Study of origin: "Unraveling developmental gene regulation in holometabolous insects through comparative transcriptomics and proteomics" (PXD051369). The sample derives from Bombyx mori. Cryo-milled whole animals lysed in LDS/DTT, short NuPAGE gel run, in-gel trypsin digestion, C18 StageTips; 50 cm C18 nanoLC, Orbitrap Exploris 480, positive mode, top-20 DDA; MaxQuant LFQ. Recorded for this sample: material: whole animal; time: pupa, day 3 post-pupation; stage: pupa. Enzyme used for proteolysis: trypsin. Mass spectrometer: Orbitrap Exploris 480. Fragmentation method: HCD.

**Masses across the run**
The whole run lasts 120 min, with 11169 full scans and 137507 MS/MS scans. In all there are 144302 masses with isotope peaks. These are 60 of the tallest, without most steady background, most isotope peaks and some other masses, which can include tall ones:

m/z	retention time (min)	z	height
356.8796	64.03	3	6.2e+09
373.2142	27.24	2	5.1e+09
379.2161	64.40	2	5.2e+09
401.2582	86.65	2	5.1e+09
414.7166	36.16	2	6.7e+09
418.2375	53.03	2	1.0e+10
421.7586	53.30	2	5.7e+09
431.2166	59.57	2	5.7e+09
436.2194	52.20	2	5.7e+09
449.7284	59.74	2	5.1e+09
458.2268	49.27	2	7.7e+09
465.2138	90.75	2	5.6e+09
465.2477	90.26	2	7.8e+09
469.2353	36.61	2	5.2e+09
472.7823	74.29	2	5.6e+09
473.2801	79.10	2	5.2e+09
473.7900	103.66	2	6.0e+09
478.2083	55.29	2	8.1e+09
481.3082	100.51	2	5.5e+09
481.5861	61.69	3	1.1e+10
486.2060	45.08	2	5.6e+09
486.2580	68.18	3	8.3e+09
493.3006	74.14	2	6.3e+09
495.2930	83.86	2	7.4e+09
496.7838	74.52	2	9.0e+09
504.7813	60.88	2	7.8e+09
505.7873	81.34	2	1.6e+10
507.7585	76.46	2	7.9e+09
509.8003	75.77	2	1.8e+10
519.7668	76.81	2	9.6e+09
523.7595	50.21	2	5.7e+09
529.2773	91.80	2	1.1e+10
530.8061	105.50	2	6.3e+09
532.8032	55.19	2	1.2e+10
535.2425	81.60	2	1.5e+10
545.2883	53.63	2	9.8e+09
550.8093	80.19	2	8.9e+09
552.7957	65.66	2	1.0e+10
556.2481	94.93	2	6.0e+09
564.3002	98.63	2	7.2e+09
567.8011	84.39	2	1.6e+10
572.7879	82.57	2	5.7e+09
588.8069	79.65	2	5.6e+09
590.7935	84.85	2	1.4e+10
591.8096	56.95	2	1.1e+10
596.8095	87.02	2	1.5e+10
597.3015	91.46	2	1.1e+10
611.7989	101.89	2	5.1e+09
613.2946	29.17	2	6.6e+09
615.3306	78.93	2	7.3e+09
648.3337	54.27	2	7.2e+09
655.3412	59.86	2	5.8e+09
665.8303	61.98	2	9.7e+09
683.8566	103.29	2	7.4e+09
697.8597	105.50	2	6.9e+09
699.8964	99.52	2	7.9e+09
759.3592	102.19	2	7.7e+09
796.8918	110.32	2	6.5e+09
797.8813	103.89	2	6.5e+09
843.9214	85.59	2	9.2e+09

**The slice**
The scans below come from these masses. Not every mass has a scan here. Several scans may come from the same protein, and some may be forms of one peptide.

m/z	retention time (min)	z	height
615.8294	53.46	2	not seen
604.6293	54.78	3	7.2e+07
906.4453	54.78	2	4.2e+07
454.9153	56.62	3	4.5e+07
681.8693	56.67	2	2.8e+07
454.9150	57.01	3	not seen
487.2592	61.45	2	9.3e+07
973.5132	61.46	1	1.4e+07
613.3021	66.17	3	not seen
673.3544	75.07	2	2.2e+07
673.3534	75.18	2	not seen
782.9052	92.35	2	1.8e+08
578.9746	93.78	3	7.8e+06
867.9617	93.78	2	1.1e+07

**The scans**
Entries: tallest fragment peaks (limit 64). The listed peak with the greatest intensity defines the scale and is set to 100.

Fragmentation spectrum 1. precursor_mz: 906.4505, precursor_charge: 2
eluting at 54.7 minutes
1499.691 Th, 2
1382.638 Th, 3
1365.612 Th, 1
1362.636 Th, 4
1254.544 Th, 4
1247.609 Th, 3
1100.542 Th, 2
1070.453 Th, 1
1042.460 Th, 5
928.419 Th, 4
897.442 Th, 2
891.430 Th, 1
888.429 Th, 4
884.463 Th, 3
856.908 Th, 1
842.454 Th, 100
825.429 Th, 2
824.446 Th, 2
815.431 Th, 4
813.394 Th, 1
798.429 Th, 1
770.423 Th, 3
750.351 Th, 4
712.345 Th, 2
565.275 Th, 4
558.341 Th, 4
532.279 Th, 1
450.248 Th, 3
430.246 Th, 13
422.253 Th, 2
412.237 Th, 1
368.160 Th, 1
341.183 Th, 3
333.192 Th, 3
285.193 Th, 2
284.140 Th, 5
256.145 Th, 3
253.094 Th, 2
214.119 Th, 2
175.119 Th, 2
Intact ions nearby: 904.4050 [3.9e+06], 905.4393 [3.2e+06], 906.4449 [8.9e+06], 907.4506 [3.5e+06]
Match: VGGVHDFTDNPDKPWK (confidence 90%)
Protein: Beta-1,3-glucan recognition protein 3 (bGRP3, B5BSX8)
Assigned peaks: 214.119 (b3) | 333.192 (y2) | 341.183 (int(PDK)) | 412.237 (y3-H2O) | 422.253 (a5) | 430.246 (y3) | 450.248 (b5) | 558.341 (y4) | 565.275 (b6) | 712.345 (b7) | 750.351 (y12++) | 770.423 (y6) | 813.394 (b8) | 856.908 (y15++) | 884.463 (y7) | 897.442 (p-H2O++) | 928.419 (b9) | 1042.460 (b10) | 1100.542 (y9) | 1247.609 (y10) | 1254.544 (b12) | 1362.636 (y11) | 1365.612 (b13-NH3) | 1382.638 (b13) | 1499.691 (y12)

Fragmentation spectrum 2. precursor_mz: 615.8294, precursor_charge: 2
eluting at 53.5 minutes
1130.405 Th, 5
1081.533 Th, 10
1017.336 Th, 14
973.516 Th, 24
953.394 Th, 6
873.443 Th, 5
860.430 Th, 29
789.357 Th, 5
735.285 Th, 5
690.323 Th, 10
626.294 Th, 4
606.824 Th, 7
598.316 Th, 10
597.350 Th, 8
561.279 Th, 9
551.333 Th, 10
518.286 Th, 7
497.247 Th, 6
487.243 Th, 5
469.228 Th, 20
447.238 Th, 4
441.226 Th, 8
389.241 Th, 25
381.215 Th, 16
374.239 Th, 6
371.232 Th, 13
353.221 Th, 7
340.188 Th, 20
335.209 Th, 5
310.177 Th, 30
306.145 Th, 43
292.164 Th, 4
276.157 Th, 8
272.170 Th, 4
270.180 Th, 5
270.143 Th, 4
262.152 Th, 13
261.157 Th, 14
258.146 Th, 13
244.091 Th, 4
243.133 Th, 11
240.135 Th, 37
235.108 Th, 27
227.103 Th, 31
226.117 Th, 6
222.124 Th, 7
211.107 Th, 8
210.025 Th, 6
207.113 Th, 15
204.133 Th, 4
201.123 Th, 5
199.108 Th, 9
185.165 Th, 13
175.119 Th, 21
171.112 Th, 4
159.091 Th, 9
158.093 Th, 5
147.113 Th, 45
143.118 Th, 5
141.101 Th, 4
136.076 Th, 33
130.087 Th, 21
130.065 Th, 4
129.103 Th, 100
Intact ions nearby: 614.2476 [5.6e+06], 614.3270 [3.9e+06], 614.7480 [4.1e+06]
Match: EKLGIENWNK (confidence 98%)
Protein: Beta-1,3-glucan recognition protein 3 (bGRP3, B5BSX8)
Assigned peaks: 129.103 (y1-H2O) | 130.087 (y1-NH3) | 147.113 (y1) | 159.091 (imm(W)) | 240.135 (b2-H2O) | 258.146 (b2) | 261.157 (y2) | 353.221 (b3-H2O) | 371.232 (b3) | 447.238 (y3) | 561.279 (y4) | 606.824 (p-H2O++) | 690.323 (y5) | 860.430 (y7) | 973.516 (y8)

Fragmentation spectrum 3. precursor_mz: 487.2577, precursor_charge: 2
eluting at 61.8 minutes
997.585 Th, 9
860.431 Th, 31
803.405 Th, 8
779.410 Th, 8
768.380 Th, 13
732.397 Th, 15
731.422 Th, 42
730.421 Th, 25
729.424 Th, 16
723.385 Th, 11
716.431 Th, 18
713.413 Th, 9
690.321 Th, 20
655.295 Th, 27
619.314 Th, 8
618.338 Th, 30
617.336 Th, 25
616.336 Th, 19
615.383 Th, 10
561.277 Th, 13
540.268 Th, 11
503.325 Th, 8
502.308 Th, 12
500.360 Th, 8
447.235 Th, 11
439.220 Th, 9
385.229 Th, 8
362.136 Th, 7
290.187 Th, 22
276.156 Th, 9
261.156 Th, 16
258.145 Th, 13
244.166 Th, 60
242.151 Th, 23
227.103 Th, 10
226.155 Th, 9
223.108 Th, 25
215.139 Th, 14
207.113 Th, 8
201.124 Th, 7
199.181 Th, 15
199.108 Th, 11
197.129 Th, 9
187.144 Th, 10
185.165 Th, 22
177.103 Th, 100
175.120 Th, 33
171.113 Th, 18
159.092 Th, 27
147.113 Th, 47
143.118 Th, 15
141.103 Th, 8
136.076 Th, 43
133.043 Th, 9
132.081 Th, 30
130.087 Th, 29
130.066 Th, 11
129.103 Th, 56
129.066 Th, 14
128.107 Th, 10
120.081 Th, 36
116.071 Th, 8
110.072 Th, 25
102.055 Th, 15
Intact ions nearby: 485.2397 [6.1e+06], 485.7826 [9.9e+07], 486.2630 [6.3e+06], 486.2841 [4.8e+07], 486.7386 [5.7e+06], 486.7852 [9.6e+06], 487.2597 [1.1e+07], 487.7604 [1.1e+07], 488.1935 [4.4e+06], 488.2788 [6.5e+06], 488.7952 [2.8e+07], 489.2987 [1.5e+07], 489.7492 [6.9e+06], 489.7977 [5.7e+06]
Relative to scan 2, the neutral mass is about 257.14 Da lighter. Recurring here: scan 2's y1, y2, y3, y4, y5 and y7.
Match: LGIENWNK (confidence 99%)
Protein: Beta-1,3-glucan recognition protein 3 (bGRP3, B5BSX8)
Assigned peaks: 102.055 (imm(E)) | 129.103 (y1-H2O) | 130.087 (y1-NH3) | 143.118 (a2) | 147.113 (y1) | 159.092 (imm(W)) | 171.113 (b2) | 261.156 (y2) | 447.235 (y3) | 561.277 (y4) | 690.321 (y5) | 803.405 (y6) | 860.431 (y7)

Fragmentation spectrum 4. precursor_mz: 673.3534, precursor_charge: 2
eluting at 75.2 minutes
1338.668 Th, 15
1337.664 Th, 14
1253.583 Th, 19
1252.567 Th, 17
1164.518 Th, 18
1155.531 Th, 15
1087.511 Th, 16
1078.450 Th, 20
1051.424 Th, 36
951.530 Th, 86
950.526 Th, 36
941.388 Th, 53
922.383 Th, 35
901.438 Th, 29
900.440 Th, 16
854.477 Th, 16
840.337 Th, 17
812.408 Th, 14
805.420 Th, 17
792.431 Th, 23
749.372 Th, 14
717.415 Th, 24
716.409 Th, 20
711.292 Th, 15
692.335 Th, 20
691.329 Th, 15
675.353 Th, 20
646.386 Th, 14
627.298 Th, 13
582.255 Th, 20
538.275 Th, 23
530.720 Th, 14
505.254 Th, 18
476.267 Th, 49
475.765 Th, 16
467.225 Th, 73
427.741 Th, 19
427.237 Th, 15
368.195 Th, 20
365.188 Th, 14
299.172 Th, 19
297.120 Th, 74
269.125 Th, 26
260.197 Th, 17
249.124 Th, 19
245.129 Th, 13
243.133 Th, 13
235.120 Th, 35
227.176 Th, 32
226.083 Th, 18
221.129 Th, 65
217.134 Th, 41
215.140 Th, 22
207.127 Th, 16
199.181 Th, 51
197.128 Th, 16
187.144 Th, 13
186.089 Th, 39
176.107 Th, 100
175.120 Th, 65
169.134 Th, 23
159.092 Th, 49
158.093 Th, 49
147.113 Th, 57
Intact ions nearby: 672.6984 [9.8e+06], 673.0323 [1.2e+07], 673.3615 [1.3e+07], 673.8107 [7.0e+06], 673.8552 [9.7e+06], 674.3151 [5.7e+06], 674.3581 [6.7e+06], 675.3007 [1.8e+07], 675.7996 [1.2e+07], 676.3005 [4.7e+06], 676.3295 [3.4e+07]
Match: (-17.03)-QNAVPHAAQWLK (confidence 99%)
Protein: Beta-1,3-glucan recognition protein 3 (bGRP3, B5BSX8)
Assigned peaks: 147.113 (y1) | 159.092 (imm(W)) | 226.083 (b2) | 260.197 (y2) | 269.125 (a3) | 297.120 (b3) | 427.237 (y7++) | 475.765 (y8++) | 716.409 (y6) | 900.440 (b9) | 950.526 (y8)

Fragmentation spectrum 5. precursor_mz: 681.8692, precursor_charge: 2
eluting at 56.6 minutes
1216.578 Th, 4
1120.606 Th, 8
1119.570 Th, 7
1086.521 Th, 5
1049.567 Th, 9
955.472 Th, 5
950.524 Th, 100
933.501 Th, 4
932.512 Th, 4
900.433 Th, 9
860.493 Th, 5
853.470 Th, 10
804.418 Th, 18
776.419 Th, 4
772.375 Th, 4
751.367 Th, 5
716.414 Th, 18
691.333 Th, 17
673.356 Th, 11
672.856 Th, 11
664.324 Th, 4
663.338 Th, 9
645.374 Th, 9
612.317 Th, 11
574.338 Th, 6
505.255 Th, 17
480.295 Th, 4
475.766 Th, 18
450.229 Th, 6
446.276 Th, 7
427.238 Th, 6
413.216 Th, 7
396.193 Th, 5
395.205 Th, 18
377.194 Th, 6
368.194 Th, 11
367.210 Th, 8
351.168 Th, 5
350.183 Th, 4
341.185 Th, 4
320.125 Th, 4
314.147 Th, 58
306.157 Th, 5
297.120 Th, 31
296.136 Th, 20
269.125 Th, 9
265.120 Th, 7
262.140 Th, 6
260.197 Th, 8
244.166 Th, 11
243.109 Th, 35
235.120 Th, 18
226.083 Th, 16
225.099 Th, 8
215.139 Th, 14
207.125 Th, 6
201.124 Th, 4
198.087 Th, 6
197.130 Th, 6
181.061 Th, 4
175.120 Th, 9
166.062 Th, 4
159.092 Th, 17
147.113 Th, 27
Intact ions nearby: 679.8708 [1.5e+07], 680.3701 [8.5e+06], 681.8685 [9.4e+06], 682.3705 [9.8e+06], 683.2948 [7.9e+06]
Compared with scan 4, this peptide measures about 17.03 Da heavier. Shared peaks include scan 4's y1, y2, y6, y7++, y8 and y8++. Shifted by that mass: that scan's b2 to 243.109, b3 to 314.147.
Match: QNAVPHAAQWLK (confidence 99%)
Protein: Beta-1,3-glucan recognition protein 3 (bGRP3, B5BSX8)
Assigned peaks: 147.113 (y1) | 159.092 (imm(W)) | 197.130 (int(VP)) | 207.125 (int(PH-CO)) | 225.099 (b2-H2O) | 226.083 (b2-NH3) | 235.120 (int(PH)) | 243.109 (b2) | 260.197 (y2) | 296.136 (b3-H2O) | 297.120 (b3-NH3) | 306.157 (int(PHA)) | 314.147 (b3) | 377.194 (int(PHAA)) | 395.205 (b8++) | 396.193 (b4-NH3) | 413.216 (b4) | 427.238 (y7++) | 446.276 (y3) | 450.229 (b9-H2O++) | 475.766 (y8++) | 505.255 (int(PHAAQ)) | 574.338 (y4) | 645.374 (y5) | 673.356 (p-NH3++) | 691.333 (int(PHAAQW)) | 716.414 (y6) | 772.375 (b8-NH3) | 853.470 (y7) | 900.433 (b9-NH3) | 933.501 (y8-NH3) | 950.524 (y8) | 1086.521 (b10-NH3)

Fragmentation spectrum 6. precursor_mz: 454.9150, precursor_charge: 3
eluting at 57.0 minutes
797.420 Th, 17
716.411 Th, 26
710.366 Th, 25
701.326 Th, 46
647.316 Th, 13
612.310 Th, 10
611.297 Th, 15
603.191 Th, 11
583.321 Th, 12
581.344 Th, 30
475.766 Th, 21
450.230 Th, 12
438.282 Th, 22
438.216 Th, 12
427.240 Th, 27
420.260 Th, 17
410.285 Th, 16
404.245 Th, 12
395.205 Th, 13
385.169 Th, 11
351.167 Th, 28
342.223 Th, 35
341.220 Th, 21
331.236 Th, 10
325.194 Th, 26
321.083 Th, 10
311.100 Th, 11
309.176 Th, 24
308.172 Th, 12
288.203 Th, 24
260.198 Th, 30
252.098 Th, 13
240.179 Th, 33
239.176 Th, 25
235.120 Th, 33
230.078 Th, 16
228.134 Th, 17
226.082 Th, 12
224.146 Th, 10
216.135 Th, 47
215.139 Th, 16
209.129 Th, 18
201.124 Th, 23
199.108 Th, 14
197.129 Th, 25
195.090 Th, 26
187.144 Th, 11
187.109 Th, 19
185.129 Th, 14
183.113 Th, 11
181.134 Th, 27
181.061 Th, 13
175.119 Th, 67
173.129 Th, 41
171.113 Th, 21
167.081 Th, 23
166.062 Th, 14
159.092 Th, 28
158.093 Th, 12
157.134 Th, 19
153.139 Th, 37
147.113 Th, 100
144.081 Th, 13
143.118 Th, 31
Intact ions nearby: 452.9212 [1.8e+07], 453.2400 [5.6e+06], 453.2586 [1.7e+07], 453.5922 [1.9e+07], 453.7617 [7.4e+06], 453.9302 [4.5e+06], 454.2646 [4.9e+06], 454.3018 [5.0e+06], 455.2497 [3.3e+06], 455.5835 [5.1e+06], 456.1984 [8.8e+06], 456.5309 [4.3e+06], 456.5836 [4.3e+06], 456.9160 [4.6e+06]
Same neutral mass as scan 5, at another charge and at about the same time. Recurring here: that scan's b8++, y1, y2, y6, y7++ and y8++.
Match: QNAVPHAAQWLK (confidence 99%)
Protein: Beta-1,3-glucan recognition protein 3 (bGRP3, B5BSX8)
Assigned peaks: 147.113 (y1) | 159.092 (imm(W)) | 226.082 (b2-NH3) | 260.198 (y2) | 395.205 (b8++) | 427.240 (y7++) | 450.230 (b9-H2O++) | 475.766 (y8++) | 716.411 (y6)

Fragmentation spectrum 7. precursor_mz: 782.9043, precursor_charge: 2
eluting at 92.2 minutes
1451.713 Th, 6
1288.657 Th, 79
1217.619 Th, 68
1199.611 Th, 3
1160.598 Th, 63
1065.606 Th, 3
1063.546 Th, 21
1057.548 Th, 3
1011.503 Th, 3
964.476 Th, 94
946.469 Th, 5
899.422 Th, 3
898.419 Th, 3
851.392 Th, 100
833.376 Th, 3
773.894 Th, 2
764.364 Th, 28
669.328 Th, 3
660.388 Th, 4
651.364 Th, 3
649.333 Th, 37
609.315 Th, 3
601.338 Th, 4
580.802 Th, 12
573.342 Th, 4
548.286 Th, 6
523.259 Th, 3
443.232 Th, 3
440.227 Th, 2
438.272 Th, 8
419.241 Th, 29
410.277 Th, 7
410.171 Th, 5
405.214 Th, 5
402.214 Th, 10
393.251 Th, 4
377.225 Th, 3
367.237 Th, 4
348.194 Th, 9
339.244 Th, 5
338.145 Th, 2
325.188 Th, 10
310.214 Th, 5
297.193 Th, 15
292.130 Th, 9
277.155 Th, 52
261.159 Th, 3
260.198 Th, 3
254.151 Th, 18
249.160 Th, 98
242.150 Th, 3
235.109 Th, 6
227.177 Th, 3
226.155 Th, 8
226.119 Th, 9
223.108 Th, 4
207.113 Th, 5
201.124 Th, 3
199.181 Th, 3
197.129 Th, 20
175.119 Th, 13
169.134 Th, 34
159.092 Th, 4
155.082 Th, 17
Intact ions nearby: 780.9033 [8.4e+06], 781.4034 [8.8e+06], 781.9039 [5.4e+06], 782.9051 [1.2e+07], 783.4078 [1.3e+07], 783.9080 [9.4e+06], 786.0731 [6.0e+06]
Match: LYAGPVLSDTEPFR (confidence 99%)
Protein: Beta-1,3-glucan recognition protein 3 (bGRP3, B5BSX8)
Assigned peaks: 155.082 (int(GP)) | 169.134 (int(PV-CO)) | 175.119 (y1) | 197.129 (int(PV)) | 201.124 (int(LS)) | 207.113 (int(YA-CO)) | 226.119 (int(AGP)) | 235.109 (int(YA)) | 249.160 (a2) | 254.151 (int(GPV)) | 277.155 (b2) | 292.130 (int(YAG)) | 310.214 (int(PVL)) | 325.188 (int(AGPV)) | 348.194 (b3) | 367.237 (int(GPVL)) | 402.214 (y3-NH3) | 405.214 (b4) | 419.241 (y3) | 548.286 (y4) | 573.342 (a6) | 580.802 (y10++) | 601.338 (b6) | 609.315 (y11++) | 649.333 (y5) | 764.364 (y6) | 773.894 (p-H2O++) | 833.376 (y7-H2O) | 851.392 (y7) | 946.469 (y8-H2O) | 964.476 (y8) | 1063.546 (y9) | 1160.598 (y10) | 1199.611 (y11-H2O) | 1217.619 (y11) | 1288.657 (y12) | 1451.713 (y13)

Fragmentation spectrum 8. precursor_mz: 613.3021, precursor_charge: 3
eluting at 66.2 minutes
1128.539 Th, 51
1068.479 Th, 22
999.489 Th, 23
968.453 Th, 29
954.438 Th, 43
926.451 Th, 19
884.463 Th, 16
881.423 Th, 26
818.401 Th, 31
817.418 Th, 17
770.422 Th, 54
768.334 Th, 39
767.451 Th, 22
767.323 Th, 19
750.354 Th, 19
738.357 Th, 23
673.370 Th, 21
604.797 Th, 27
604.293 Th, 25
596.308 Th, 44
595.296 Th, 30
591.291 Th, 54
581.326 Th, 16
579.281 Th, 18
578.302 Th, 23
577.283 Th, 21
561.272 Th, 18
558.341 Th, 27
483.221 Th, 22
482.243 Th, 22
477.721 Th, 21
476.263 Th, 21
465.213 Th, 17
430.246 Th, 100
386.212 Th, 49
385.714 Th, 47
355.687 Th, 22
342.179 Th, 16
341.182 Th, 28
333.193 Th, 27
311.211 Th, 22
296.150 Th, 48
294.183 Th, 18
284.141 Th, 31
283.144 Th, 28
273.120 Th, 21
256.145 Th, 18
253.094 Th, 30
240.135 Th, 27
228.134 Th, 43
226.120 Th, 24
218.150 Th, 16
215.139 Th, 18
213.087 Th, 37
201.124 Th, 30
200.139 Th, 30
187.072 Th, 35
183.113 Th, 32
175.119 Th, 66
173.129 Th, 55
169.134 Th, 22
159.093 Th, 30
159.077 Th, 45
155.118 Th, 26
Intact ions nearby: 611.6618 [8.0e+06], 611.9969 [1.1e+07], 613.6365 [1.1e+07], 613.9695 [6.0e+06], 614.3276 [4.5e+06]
Compared with scan 1, the neutral mass is about 26.00 Da heavier. The peaks in common include that scan's y2, y3, y4, y6, y7 and y12++. Shifted by that mass: that scan's b7 to 738.357, b9 to 954.438, b10 to 1068.479.
Match: (+26.02)-VGGVHDFTDNPDKPWK (confidence 80%)
Protein: Beta-1,3-glucan recognition protein 3 (bGRP3, B5BSX8), if the peptide is right
Assigned peaks: 155.118 (a2) | 159.093 (imm(W)) | 183.113 (b2) | 240.135 (b3) | 296.150 (b6++) | 333.193 (y2) | 341.182 (int(PDK)) | 385.714 (y6++) | 430.246 (y3) | 476.263 (b5) | 477.721 (b9++) | 558.341 (y4) | 591.291 (b6) | 673.370 (y5) | 738.357 (b7) | 750.354 (y12++) | 770.422 (y6) | 884.463 (y7) | 954.438 (b9) | 999.489 (y8) | 1068.479 (b10)

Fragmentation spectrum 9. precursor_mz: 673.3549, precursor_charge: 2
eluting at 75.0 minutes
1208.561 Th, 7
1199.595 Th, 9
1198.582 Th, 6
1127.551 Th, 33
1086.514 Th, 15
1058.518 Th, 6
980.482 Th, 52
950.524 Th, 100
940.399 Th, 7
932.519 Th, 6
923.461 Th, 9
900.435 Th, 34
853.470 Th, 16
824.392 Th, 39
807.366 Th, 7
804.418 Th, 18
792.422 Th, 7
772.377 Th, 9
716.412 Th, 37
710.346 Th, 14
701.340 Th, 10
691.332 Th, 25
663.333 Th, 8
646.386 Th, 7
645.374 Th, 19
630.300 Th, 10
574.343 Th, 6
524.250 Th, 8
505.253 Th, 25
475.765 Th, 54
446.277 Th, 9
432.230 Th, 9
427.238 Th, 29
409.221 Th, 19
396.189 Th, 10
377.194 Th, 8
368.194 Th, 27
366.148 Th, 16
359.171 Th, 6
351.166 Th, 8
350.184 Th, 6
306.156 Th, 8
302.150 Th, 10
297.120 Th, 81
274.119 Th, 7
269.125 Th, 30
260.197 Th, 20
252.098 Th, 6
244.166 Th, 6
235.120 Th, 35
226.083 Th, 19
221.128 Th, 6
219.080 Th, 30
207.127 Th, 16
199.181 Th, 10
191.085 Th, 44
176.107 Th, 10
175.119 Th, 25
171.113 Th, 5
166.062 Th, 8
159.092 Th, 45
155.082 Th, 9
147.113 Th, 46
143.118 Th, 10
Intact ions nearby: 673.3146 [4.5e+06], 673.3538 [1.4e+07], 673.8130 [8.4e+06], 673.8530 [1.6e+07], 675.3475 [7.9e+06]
Same precursor as scan 4 and at about the same time. Recurring here: that scan's b3, b9, y1, y2, y6, y7++, y8 and y8++.
Match: (-17.03)-QNAVPHAAQWLK (confidence 99%)
Protein: Beta-1,3-glucan recognition protein 3 (bGRP3, B5BSX8)
Assigned peaks: 143.118 (int(AV-CO)) | 147.113 (y1) | 159.092 (imm(W)) | 171.113 (int(AV)) | 207.127 (int(PH-CO)) | 226.083 (b2) | 235.120 (int(PH)) | 260.197 (y2) | 269.125 (a3) | 297.120 (b3) | 306.156 (int(PHA)) | 368.194 (a4) | 377.194 (int(PHAA)) | 396.189 (b4) | 427.238 (y7++) | 446.277 (y3) | 475.765 (y8++) | 505.253 (int(PHAAQ)) | 630.300 (b6) | 645.374 (y5) | 691.332 (int(PHAAQW)) | 701.340 (b7) | 716.412 (y6) | 772.377 (b8) | 853.470 (y7) | 900.435 (b9) | 950.524 (y8) | 1058.518 (a10) | 1086.514 (b10) | 1199.595 (b11)

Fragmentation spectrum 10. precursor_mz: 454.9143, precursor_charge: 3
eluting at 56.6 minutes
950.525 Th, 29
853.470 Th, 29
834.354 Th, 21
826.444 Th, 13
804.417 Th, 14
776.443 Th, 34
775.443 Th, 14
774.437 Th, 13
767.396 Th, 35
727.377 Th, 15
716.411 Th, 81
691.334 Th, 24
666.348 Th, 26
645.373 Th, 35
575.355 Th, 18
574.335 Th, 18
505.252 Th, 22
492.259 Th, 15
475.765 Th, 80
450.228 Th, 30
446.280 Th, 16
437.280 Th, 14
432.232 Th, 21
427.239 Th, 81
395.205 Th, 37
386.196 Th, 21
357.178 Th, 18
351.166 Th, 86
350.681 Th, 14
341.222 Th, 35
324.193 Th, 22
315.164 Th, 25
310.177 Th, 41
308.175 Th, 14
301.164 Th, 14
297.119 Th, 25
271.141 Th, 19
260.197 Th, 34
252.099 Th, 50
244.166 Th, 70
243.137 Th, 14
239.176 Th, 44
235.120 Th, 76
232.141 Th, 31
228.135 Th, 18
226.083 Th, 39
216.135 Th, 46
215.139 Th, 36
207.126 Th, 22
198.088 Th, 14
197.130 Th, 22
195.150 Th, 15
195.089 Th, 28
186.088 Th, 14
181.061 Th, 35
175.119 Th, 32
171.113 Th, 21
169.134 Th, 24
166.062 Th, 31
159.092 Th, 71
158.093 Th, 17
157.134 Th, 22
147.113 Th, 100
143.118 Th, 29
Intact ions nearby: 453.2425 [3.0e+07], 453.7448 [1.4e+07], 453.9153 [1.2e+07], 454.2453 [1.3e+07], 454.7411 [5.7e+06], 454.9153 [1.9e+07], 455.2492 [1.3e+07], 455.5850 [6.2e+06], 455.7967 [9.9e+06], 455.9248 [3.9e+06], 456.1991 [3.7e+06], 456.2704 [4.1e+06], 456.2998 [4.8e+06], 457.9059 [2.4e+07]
The same precursor as scan 6 and at about the same time. Shared peaks include scan 6's b8++, y1, y2, y6, y7++ and y8++.
Match: QNAVPHAAQWLK (confidence 99%)
Protein: Beta-1,3-glucan recognition protein 3 (bGRP3, B5BSX8)
Assigned peaks: 143.118 (int(AV-CO)) | 147.113 (y1) | 158.093 (int(NA-CO)) | 159.092 (imm(W)) | 169.134 (int(VP-CO)) | 171.113 (int(AV)) | 186.088 (int(NA)) | 197.130 (int(VP)) | 207.126 (int(PH-CO)) | 226.083 (b2-NH3) | 235.120 (int(PH)) | 260.197 (y2) | 271.141 (int(AAQ)) | 297.119 (b3-NH3) | 315.164 (b6-H2O++) | 350.681 (b7-H2O++) | 386.196 (b8-H2O++) | 395.205 (b8++) | 427.239 (y7++) | 446.280 (y3) | 450.228 (b9-H2O++) | 475.765 (y8++) | 492.259 (b5-H2O) | 505.252 (int(PHAAQ)) | 574.335 (y4) | 645.373 (y5) | 691.334 (int(PHAAQW)) | 716.411 (y6) | 853.470 (y7) | 950.525 (y8)

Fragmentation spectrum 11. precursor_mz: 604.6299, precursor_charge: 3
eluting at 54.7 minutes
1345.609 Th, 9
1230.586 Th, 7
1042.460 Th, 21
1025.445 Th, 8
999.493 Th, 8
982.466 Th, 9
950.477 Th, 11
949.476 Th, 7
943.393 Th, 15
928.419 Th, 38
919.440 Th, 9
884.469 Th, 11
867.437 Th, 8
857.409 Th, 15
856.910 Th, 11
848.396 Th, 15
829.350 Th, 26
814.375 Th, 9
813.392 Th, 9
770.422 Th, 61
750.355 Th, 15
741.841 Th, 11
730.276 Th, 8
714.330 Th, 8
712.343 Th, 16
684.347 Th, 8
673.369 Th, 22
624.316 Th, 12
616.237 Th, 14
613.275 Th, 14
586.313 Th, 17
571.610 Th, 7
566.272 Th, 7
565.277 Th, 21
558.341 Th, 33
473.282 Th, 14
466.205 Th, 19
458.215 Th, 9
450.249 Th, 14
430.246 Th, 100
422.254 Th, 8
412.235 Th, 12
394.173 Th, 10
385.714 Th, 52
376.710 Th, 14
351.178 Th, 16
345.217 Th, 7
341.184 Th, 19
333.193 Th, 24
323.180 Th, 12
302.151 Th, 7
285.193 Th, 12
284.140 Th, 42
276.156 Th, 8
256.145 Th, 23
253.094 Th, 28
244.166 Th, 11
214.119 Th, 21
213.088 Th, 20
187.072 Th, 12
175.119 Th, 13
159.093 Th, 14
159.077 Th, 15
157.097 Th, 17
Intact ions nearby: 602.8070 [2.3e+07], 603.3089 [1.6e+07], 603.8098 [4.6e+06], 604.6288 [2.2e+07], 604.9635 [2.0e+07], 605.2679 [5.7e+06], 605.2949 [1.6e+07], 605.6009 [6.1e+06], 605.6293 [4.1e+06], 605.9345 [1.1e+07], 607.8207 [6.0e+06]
The same neutral mass as scan 1, at another charge and at about the same time. The peaks in common include scan 1's b10, y2, y3, y4, y6, y7, y12++ and y15++.
Match: VGGVHDFTDNPDKPWK (confidence 99%)
Protein: Beta-1,3-glucan recognition protein 3 (bGRP3, B5BSX8)
Assigned peaks: 157.097 (b2) | 159.093 (imm(W)) | 213.088 (int(PD)) | 214.119 (b3) | 253.094 (int(HD)) | 256.145 (int(PW-CO)) | 284.140 (int(PW)) | 333.193 (y2) | 341.184 (int(PDK)) | 351.178 (int(GGVH)) | 376.710 (y6-H2O++) | 385.714 (y6++) | 412.235 (y3-H2O) | 422.254 (a5) | 430.246 (y3) | 450.249 (b5) | 558.341 (y4) | 565.277 (b6) | 571.610 (y15+++) | 624.316 (int(PDKPW)) | 673.369 (y5) | 684.347 (a7) | 712.343 (b7) | 741.841 (y12-NH3++) | 750.355 (y12++) | 770.422 (y6) | 813.392 (b8) | 848.396 (y15-NH3++) | 856.910 (y15++) | 857.409 (y15++ iso1) | 867.437 (y7-NH3) | 884.469 (y7) | 928.419 (b9) | 982.466 (y8-NH3) | 999.493 (y8) | 1025.445 (b10-NH3) | 1042.460 (b10) | 1230.586 (y10-NH3) | 1345.609 (y11-NH3)

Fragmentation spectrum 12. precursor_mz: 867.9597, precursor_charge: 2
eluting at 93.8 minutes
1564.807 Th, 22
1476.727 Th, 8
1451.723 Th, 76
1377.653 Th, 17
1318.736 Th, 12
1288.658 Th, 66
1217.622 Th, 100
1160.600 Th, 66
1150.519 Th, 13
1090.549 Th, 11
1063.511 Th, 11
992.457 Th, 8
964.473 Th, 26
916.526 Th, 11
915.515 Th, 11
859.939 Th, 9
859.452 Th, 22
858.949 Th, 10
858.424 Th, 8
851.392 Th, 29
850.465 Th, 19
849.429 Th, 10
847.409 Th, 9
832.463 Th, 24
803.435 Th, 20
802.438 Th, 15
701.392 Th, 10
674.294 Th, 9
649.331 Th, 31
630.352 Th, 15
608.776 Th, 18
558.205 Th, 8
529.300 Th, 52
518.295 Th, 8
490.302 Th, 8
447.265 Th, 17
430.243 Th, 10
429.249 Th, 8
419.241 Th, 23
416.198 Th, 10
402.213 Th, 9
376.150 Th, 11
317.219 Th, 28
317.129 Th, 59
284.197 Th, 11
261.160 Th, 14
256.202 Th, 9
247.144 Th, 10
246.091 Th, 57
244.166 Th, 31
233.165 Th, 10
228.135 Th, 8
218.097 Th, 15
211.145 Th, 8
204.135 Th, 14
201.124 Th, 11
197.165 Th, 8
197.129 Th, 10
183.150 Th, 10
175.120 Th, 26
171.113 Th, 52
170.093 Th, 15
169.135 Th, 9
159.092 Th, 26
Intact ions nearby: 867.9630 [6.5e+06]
Relative to scan 7, this peptide measures about 170.11 Da heavier. Recurring here: scan 7's y3, y5, y7, y8, y10, y11, y12 and y13. Shifted by that mass: that scan's b2 to 447.265 (b3 here), b3 to 518.295 (b4 here).
Match: (+42.01)-KLYAGPVLSDTEPFR (confidence 90%)
Protein: Beta-1,3-glucan recognition protein 3 (bGRP3, B5BSX8)
Assigned peaks: 169.135 (int(PV-CO)) | 171.113 (b1) | 175.120 (y1) | 197.129 (int(PV)) | 201.124 (int(LS)) | 256.202 (a2) | 284.197 (b2) | 402.213 (y3-NH3) | 419.241 (y3) | 429.249 (b3-H2O) | 447.265 (b3) | 490.302 (a4) | 518.295 (b4) | 649.331 (y5) | 851.392 (y7) | 858.949 (p-H2O++) | 859.452 (p-NH3++) | 964.473 (y8) | 1160.600 (y10) | 1217.622 (y11) | 1288.658 (y12) | 1451.723 (y13) | 1564.807 (y14)

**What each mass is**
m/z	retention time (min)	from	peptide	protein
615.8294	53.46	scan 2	EKLGIENWNK	bGRP3
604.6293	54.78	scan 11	VGGVHDFTDNPDKPWK	bGRP3
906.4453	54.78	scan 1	VGGVHDFTDNPDKPWK	bGRP3
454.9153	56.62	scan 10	QNAVPHAAQWLK	bGRP3
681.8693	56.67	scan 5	QNAVPHAAQWLK	bGRP3
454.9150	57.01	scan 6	QNAVPHAAQWLK	bGRP3
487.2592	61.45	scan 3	LGIENWNK	bGRP3
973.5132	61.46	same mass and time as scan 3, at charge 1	LGIENWNK	bGRP3
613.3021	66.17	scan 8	(+26.02)-VGGVHDFTDNPDKPWK (uncertain)	bGRP3, if the peptide is right
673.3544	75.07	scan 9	(-17.03)-QNAVPHAAQWLK	bGRP3
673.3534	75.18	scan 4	(-17.03)-QNAVPHAAQWLK	bGRP3
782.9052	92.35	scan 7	LYAGPVLSDTEPFR	bGRP3
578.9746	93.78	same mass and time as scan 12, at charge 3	(+42.01)-KLYAGPVLSDTEPFR	bGRP3
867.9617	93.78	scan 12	(+42.01)-KLYAGPVLSDTEPFR	bGRP3

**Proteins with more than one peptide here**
- Scans 1, 2, 3, 4, 5, 6, 7, 9, 10, 11 and 12: 6 peptides of Beta-1,3-glucan recognition protein 3 (bGRP3, B5BSX8). These scans cover residues 341-355, 361-370, 408-419 and 438-453 of its 489 residues. Scan 8 may belong here too.